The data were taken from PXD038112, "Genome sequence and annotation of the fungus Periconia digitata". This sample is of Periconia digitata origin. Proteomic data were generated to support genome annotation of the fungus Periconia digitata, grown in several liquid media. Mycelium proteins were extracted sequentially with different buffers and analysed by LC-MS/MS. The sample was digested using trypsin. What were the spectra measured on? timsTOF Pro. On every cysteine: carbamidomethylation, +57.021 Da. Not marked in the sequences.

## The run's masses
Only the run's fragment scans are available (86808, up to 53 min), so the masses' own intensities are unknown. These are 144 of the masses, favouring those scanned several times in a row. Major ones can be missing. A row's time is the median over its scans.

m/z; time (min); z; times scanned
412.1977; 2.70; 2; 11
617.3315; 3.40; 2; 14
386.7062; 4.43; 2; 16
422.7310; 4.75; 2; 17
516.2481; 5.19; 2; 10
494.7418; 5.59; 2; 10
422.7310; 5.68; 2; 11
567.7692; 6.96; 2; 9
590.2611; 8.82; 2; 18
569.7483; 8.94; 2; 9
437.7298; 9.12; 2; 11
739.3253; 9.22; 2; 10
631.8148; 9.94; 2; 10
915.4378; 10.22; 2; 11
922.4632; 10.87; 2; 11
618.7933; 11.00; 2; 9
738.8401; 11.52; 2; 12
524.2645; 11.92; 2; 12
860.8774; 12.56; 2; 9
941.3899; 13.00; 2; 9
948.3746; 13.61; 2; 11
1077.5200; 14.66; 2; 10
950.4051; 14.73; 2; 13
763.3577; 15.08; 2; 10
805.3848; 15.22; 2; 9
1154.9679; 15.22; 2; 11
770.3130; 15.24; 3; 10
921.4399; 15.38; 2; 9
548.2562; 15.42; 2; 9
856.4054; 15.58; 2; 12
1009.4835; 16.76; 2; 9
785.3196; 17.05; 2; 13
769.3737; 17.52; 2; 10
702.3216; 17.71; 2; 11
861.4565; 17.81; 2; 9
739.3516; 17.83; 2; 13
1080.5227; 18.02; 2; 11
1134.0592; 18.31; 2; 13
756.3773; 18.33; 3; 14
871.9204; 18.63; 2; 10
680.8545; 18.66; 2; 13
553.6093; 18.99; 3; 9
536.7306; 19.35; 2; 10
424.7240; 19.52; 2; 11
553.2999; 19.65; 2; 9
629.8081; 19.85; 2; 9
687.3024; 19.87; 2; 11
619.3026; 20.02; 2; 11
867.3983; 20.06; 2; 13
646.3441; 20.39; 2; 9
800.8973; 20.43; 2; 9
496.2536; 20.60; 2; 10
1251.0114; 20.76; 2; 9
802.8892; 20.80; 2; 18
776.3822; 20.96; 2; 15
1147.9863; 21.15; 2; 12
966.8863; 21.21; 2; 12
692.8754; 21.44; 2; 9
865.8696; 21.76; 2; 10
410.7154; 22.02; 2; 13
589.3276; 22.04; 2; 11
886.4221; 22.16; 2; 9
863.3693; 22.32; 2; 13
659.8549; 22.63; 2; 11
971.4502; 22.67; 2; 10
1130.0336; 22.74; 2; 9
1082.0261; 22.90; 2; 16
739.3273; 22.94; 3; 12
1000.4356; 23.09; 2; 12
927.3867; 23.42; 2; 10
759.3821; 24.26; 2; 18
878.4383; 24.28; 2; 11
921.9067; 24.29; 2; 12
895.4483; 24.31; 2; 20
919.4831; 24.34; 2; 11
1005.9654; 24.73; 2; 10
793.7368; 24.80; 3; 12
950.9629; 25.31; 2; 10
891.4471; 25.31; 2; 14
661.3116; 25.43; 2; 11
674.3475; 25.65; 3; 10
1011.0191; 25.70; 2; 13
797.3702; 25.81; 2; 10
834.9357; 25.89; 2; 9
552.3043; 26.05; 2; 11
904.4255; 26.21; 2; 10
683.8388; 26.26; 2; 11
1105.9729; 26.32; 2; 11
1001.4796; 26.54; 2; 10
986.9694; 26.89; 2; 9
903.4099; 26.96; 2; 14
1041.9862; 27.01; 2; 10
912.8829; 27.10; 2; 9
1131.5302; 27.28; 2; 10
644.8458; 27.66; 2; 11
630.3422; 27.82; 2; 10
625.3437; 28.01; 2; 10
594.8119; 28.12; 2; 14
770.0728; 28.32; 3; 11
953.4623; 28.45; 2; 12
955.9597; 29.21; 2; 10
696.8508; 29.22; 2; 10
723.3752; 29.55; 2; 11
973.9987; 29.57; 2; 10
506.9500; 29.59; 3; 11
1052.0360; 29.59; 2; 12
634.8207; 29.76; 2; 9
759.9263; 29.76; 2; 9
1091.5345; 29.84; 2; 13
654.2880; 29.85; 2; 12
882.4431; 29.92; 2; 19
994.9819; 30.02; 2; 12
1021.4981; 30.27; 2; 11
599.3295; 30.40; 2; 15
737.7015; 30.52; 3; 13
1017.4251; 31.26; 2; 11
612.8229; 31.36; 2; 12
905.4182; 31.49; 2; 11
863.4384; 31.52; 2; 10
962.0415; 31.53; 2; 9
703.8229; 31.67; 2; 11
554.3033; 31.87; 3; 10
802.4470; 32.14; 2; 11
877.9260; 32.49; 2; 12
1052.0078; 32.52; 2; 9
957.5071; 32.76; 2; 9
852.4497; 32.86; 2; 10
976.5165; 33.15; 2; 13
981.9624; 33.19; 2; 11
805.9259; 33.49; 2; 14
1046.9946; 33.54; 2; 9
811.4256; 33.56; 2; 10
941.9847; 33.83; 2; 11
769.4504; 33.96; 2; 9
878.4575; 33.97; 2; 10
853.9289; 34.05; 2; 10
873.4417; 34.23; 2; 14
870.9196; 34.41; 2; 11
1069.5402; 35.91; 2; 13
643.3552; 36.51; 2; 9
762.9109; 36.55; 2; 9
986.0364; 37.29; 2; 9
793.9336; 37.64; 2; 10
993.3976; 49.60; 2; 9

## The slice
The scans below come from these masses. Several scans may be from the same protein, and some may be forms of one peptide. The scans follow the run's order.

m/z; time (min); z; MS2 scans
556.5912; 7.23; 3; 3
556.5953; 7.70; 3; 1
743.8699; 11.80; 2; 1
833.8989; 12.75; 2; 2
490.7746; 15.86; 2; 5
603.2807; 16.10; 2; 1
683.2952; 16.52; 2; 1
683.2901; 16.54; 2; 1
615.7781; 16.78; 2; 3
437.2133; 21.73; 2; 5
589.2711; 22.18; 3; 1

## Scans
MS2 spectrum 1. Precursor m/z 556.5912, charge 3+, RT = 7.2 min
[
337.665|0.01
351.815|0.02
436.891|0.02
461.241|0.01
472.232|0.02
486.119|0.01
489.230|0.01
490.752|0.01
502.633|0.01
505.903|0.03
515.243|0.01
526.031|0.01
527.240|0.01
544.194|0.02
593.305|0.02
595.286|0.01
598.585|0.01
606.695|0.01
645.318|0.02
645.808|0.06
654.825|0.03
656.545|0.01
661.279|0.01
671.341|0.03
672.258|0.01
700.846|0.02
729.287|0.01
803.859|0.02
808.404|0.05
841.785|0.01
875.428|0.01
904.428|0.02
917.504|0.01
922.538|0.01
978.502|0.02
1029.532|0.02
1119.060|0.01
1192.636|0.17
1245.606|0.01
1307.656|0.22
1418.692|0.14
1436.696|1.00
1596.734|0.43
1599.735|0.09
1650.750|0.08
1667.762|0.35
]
Fragment annotation:
| m/z | ion |
|---|---|
| 671.341 | y(6) |
| 808.404 | y(7) |
| 461.241 | y(8)^2+ |
| 978.502 | y(9) |
| 1192.636 | y(11) |
| 1307.656 | y(12) |
| 1436.696 | y(13) |
| 1596.734 | y(14) |
| 645.318 | y(12)-18^2+ |
| 645.808 | y(12)-17^2+ |
| 1418.692 | y(13)-18 |
| 672.258 | b(6)-18 |
| 729.287 | b(7)-18 |
| 1667.762 | prec |
Assignment: ACEDTLGIHHGQTTK
Confidence: confident, 99%
From: Uncharacterized protein (PDIGIT_LOCUS8130, A0A9W4UGS7)

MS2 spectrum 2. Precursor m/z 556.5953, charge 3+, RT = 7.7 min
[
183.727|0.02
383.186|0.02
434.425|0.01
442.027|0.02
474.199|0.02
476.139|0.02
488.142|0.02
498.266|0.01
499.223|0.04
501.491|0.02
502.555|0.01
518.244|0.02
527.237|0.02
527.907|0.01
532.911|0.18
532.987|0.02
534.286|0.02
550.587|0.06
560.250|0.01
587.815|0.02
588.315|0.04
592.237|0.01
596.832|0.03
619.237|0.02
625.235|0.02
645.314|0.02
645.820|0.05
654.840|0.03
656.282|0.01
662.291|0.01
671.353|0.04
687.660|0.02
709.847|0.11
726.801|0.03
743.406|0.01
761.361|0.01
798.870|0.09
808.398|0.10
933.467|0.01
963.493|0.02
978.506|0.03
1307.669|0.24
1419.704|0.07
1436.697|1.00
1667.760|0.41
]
Same precursor as scan 1 and at about the same time. Shared peaks include scan 1's y(6), y(7), y(9), y(12) and y(13).
Fragment annotation:
| m/z | ion |
|---|---|
| 534.286 | y(5) |
| 671.353 | y(6) |
| 808.398 | y(7) |
| 978.506 | y(9) |
| 596.832 | y(11)^2+ |
| 1307.669 | y(12) |
| 1436.697 | y(13) |
| 798.870 | y(14)^2+ |
| 476.139 | b(4) |
| 499.223 | b(9)^2+ |
| 587.815 | y(11)-18^2+ |
| 588.315 | y(11)-17^2+ |
| 645.820 | y(12)-17^2+ |
| 1419.704 | y(13)-17 |
| 709.847 | y(13)-18^2+ |
| 550.587 | prec-18^3+ |
Assignment: ACEDTLGIHHGQTTK
Confidence: confident, 99%
From: Uncharacterized protein (PDIGIT_LOCUS8130, A0A9W4UGS7)

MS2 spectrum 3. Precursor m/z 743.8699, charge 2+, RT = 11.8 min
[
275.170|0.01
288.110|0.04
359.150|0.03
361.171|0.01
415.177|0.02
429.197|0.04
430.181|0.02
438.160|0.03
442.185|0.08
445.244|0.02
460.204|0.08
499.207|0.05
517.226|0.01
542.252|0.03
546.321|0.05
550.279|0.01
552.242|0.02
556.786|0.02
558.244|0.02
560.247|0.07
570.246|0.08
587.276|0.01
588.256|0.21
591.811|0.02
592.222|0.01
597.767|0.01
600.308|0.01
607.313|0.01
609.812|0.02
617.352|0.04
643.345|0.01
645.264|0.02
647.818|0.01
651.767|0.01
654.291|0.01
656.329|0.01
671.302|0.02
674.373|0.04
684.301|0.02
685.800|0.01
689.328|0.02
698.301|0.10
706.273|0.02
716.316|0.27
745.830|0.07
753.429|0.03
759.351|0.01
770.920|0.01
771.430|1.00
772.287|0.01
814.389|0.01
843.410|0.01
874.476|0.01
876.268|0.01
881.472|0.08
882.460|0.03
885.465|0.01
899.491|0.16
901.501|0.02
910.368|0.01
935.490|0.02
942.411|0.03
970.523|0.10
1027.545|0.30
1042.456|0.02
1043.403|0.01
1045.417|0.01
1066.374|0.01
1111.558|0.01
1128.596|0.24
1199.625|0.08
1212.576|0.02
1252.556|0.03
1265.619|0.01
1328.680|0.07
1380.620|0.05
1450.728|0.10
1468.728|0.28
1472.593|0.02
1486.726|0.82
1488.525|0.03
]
Fragment annotation:
| m/z | ion |
|---|---|
| 275.170 | y(3) |
| 546.321 | y(6) |
| 617.352 | y(7) |
| 674.373 | y(8) |
| 771.430 | y(9) |
| 899.491 | y(10) |
| 970.523 | y(11) |
| 1027.545 | y(12) |
| 1128.596 | y(13) |
| 1199.625 | y(14) |
| 600.308 | y(14)^2+ |
| 1328.680 | y(15) |
| 359.150 | b(4) |
| 460.204 | b(5) |
| 517.226 | b(6) |
| 588.256 | b(7) |
| 716.316 | b(8) |
| 1042.456 | b(12) |
| 1212.576 | b(14) |
| 753.429 | y(9)-18 |
| 881.472 | y(10)-18 |
| 882.460 | y(10)-17 |
| 1111.558 | y(13)-17 |
| 591.811 | y(14)-17^2+ |
| 656.329 | y(15)-17^2+ |
| 442.185 | b(5)-18 |
| 499.207 | b(6)-18 |
| 570.246 | b(7)-18 |
| 698.301 | b(8)-18 |
| 1265.619 | b(15)-18 |
Assignment: ASEATGAQPGATGLAGK
Confidence: confident, 99%
From: Uncharacterized protein (PDIGIT_LOCUS8130, A0A9W4UGS7)

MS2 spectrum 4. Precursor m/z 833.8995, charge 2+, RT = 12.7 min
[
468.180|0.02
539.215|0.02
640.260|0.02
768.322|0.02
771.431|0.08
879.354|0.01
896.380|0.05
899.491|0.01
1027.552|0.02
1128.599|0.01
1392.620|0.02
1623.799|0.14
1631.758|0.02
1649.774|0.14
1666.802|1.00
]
Fragment annotation:
| m/z | ion |
|---|---|
| 771.431 | y(9) |
| 899.491 | y(10) |
| 1027.552 | y(12) |
| 1128.599 | y(13) |
| 468.180 | b(4) |
| 539.215 | b(5) |
| 640.260 | b(6) |
| 768.322 | b(8) |
| 896.380 | b(9) |
| 1392.620 | b(15) |
| 879.354 | b(9)-17 |
| 1666.802 | prec |
Assignment: [+43.0058]-HASEATGAQPGATGLAGK
Confidence: unlikely, 30%
From: Uncharacterized protein (PDIGIT_LOCUS8130, A0A9W4UGS7), if the peptide is right

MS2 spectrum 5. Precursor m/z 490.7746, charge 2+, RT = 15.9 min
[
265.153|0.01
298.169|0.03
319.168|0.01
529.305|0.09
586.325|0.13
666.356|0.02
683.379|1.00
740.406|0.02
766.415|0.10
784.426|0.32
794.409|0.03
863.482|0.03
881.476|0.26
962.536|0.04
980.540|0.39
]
Fragment annotation:
| m/z | ion |
|---|---|
| 319.168 | y(3) |
| 529.305 | y(5) |
| 265.153 | y(5)^2+ |
| 586.325 | y(6) |
| 683.379 | y(7) |
| 784.426 | y(8) |
| 881.476 | y(9) |
| 298.169 | b(3) |
| 666.356 | y(7)-17 |
| 766.415 | y(8)-18 |
| 980.540 | prec |
Assignment: VPTPGPLSGR
Confidence: confident, 99%
From: Uncharacterized protein (PDIGIT_LOCUS8130, A0A9W4UGS7)

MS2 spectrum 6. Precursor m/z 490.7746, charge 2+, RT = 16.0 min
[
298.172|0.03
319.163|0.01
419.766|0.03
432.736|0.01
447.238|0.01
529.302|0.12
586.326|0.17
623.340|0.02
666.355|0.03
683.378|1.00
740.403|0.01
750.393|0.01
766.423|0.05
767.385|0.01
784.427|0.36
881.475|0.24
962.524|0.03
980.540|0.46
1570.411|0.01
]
Same precursor as scan 5 and at about the same time. Recurring here: scan 5's b(3), y(5), y(6), y(7), y(8) and y(9).
Fragment annotation:
| m/z | ion |
|---|---|
| 529.302 | y(5) |
| 586.326 | y(6) |
| 683.378 | y(7) |
| 784.427 | y(8) |
| 881.475 | y(9) |
| 298.172 | b(3) |
| 666.355 | y(7)-17 |
| 766.423 | y(8)-18 |
| 767.385 | y(8)-17 |
| 432.736 | y(9)-17^2+ |
| 980.540 | prec |
Assignment: VPTPGPLSGR
Confidence: confident, 99%
From: Uncharacterized protein (PDIGIT_LOCUS8130, A0A9W4UGS7)

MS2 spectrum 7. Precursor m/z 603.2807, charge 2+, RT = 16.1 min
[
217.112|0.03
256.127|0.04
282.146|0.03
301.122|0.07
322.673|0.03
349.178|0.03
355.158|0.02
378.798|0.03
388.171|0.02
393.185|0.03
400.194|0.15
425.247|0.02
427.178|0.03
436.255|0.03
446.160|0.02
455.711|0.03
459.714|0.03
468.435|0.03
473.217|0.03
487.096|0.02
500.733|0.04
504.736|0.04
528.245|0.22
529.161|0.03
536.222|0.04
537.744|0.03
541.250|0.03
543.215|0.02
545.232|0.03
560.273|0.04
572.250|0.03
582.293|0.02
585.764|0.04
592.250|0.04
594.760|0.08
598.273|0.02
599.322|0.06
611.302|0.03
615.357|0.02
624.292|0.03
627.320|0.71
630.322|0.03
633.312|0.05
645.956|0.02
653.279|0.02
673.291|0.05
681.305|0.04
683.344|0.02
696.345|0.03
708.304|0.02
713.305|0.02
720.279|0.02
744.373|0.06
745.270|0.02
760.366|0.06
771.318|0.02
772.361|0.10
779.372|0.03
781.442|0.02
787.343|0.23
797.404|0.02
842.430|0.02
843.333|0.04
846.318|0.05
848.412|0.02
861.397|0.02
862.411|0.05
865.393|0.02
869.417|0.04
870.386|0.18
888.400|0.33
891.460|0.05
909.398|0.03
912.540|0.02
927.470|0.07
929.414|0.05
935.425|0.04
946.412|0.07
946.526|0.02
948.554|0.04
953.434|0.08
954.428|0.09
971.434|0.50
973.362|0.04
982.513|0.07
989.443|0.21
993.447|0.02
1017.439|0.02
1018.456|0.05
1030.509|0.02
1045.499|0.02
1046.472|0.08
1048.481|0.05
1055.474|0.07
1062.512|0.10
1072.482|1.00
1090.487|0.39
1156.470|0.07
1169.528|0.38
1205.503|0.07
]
Fragment annotation:
| m/z | ion |
|---|---|
| 400.194 | b(3) |
| 627.320 | b(5) |
| 787.343 | b(6) |
| 888.400 | b(7) |
| 989.443 | b(8) |
| 1090.487 | b(9) |
| 870.386 | b(7)-18 |
| 971.434 | b(8)-18 |
| 1072.482 | b(9)-18 |
| 599.322 | a(5) |
| 594.760 | prec-17^2+ |
Assignment: YHVQVCTTTP
Confidence: confident, 99%
From: Uncharacterized protein (PDIGIT_LOCUS8130, A0A9W4UGS7)

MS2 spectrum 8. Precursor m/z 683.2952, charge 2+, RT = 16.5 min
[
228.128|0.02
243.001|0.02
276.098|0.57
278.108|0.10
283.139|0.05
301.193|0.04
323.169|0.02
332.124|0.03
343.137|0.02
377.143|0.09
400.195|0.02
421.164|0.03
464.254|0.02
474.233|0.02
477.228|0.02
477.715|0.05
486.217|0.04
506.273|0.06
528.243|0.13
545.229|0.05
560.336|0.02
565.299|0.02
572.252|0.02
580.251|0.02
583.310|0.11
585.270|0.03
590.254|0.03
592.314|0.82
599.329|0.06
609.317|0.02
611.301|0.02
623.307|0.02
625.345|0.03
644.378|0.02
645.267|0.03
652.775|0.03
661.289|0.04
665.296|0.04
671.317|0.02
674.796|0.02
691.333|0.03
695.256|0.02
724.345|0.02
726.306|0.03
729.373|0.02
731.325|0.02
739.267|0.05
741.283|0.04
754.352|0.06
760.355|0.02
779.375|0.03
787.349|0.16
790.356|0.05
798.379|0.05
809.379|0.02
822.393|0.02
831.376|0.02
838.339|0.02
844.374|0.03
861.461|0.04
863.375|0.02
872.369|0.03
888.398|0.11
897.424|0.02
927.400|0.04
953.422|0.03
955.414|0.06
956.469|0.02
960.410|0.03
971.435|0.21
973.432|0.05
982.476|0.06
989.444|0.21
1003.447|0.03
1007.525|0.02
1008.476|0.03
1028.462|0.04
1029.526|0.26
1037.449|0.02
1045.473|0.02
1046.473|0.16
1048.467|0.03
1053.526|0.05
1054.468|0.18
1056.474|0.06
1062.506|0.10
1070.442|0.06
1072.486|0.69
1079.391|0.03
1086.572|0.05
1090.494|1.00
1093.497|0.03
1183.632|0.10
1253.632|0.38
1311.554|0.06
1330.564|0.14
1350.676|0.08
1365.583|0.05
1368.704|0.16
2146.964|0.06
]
Relative to scan 7, this peptide measures about 160.03 Da heavier. Shared peaks include that scan's b(3), b(6), b(7), b(8) and b(9).
Fragment annotation:
| m/z | ion |
|---|---|
| 276.098 | y(2) |
| 377.143 | y(3) |
| 739.267 | y(6) |
| 838.339 | y(7) |
| 400.195 | b(3) |
| 787.349 | b(6) |
| 888.398 | b(7) |
| 989.444 | b(8) |
| 1090.494 | b(9) |
| 609.317 | b(5)-18 |
| 971.435 | b(8)-18 |
| 486.217 | b(8)-18^2+ |
| 1072.486 | b(9)-18 |
| 585.270 | b(10)-18^2+ |
| 1365.583 | prec |
Assignment: YHVQVCTTTPC
Confidence: confident, 99%
From: Uncharacterized protein (PDIGIT_LOCUS8130, A0A9W4UGS7)

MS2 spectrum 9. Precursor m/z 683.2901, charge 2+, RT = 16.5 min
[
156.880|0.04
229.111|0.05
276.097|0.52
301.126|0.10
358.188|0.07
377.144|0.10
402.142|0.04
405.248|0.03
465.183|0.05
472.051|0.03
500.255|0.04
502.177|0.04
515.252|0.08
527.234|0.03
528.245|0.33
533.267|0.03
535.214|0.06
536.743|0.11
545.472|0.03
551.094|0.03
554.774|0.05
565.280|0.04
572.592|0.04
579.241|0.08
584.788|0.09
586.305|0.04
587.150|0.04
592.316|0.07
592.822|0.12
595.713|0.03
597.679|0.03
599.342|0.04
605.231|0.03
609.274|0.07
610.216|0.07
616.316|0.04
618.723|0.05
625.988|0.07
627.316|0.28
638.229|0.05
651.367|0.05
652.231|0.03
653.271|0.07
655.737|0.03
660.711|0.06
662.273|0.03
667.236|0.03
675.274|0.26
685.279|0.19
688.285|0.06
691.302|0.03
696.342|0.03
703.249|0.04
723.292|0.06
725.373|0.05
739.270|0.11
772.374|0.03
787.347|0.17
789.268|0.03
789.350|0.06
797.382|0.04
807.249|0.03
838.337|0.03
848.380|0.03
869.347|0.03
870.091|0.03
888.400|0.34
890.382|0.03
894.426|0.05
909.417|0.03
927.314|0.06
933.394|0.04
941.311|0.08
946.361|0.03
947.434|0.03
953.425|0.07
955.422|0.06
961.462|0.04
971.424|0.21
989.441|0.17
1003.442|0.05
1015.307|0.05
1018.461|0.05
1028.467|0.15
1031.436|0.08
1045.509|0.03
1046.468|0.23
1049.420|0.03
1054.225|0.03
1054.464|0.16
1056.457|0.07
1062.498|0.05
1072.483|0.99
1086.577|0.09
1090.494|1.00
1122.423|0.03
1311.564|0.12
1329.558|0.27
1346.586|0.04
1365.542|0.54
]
The same precursor as scan 8 and at about the same time. Shared peaks include scan 8's b(6), b(7), b(8), b(9), y(2), y(3), y(6) and y(7).
Fragment annotation:
| m/z | ion |
|---|---|
| 276.097 | y(2) |
| 377.144 | y(3) |
| 579.241 | y(5) |
| 739.270 | y(6) |
| 838.337 | y(7) |
| 301.126 | b(2) |
| 528.245 | b(4) |
| 627.316 | b(5) |
| 787.347 | b(6) |
| 888.400 | b(7) |
| 989.441 | b(8) |
| 1090.494 | b(9) |
| 971.424 | b(8)-18 |
| 1072.483 | b(9)-18 |
| 536.743 | b(9)-18^2+ |
| 500.255 | a(4) |
| 1062.498 | a(9) |
Assignment: YHVQVCTTTPC
Confidence: confident, 99%
From: Uncharacterized protein (PDIGIT_LOCUS8130, A0A9W4UGS7)

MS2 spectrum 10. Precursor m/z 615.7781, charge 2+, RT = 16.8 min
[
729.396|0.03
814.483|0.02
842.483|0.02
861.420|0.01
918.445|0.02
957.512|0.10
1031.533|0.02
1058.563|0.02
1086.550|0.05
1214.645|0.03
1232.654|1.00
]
Fragment annotation: none made
Assignment: no peptide assigned

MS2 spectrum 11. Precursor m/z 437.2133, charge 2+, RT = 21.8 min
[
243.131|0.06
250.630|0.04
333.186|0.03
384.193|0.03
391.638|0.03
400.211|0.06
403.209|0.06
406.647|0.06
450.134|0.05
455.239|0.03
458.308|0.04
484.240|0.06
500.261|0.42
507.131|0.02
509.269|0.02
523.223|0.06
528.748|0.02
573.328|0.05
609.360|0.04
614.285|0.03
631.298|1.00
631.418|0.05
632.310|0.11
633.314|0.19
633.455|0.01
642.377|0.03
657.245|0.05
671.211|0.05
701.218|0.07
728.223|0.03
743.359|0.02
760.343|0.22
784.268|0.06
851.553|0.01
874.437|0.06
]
Fragment annotation:
| m/z | ion |
|---|---|
| 403.209 | y(3) |
| 500.261 | y(4) |
| 631.298 | y(5) |
| 760.343 | y(6) |
| 243.131 | b(2) |
Assignment: LEMPPMR
Confidence: confident, 98%
From: Uncharacterized protein (PDIGIT_LOCUS8130, A0A9W4UGS7)

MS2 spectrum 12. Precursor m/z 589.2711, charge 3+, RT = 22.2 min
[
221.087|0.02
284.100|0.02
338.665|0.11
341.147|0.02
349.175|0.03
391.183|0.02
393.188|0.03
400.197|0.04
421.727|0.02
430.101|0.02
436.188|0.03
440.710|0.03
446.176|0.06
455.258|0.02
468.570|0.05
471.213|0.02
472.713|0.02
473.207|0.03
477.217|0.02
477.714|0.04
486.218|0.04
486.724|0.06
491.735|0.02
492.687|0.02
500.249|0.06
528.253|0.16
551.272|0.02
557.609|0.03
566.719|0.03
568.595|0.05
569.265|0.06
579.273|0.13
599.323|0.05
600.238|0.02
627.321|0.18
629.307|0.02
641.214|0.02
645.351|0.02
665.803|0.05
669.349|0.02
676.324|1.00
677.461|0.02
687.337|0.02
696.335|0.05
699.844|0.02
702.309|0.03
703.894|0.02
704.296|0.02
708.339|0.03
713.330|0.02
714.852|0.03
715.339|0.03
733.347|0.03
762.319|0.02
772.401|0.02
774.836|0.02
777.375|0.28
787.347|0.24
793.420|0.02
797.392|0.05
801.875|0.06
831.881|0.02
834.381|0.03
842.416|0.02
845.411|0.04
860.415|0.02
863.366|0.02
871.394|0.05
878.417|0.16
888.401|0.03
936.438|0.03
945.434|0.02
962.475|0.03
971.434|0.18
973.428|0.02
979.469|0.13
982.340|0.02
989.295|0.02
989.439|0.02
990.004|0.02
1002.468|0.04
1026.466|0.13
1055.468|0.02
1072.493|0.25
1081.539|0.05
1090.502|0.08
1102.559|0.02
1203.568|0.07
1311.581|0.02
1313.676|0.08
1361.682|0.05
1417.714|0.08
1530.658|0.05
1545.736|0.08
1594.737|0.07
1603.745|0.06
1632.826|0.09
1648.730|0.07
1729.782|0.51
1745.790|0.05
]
Compared with scan 8, the neutral mass is about 400.22 Da heavier. Shared peaks include that scan's b(3), b(6), b(7), b(8) and b(9). Moved by the same mass: that scan's y(2) to 676.324 (y(5) here), y(3) to 777.375 (y(6) here).
Fragment annotation:
| m/z | ion |
|---|---|
| 579.273 | y(4) |
| 676.324 | y(5) |
| 338.665 | y(5)^2+ |
| 777.375 | y(6) |
| 878.417 | y(7) |
| 979.469 | y(8) |
| 733.347 | y(12)^2+ |
| 801.875 | y(13)^2+ |
| 400.197 | b(3) |
| 528.253 | b(4) |
| 627.321 | b(5) |
| 787.347 | b(6) |
| 888.401 | b(7) |
| 989.439 | b(8) |
| 1090.502 | b(9) |
| 860.415 | y(7)-18 |
| 436.188 | b(7)-17^2+ |
| 971.434 | b(8)-18 |
| 486.218 | b(8)-18^2+ |
| 486.724 | b(8)-17^2+ |
| 1072.493 | b(9)-18 |
| 599.323 | a(5) |
Assignment: YHVQVCTTTPCMLR
Confidence: confident, 99%
From: Uncharacterized protein (PDIGIT_LOCUS8130, A0A9W4UGS7)

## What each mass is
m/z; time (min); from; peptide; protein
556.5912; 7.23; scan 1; ACEDTLGIHHGQTTK; Uncharacterized protein (A0A9W4UGS7)
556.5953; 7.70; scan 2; ACEDTLGIHHGQTTK; Uncharacterized protein (A0A9W4UGS7)
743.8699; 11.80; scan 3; ASEATGAQPGATGLAGK; Uncharacterized protein (A0A9W4UGS7)
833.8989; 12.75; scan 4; [+43.0058]-HASEATGAQPGATGLAGK (only a guess); Uncharacterized protein (A0A9W4UGS7), if the peptide is right
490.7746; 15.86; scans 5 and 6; VPTPGPLSGR; Uncharacterized protein (A0A9W4UGS7)
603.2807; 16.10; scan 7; YHVQVCTTTP; Uncharacterized protein (A0A9W4UGS7)
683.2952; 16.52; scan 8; YHVQVCTTTPC; Uncharacterized protein (A0A9W4UGS7)
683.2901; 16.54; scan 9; YHVQVCTTTPC; Uncharacterized protein (A0A9W4UGS7)
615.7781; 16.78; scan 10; unknown; -
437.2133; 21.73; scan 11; LEMPPMR; Uncharacterized protein (A0A9W4UGS7)
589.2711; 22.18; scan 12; YHVQVCTTTPCMLR; Uncharacterized protein (A0A9W4UGS7)

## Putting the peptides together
- Scans 1, 2, 3, 5, 6, 7, 8, 9, 11 and 12: 7 peptides of Uncharacterized protein (PDIGIT_LOCUS8130, A0A9W4UGS7). These scans cover residues 106-112, 131-144, 152-166, 212-228 and 255-264 of its 292 residues. Scan 4 may belong here too.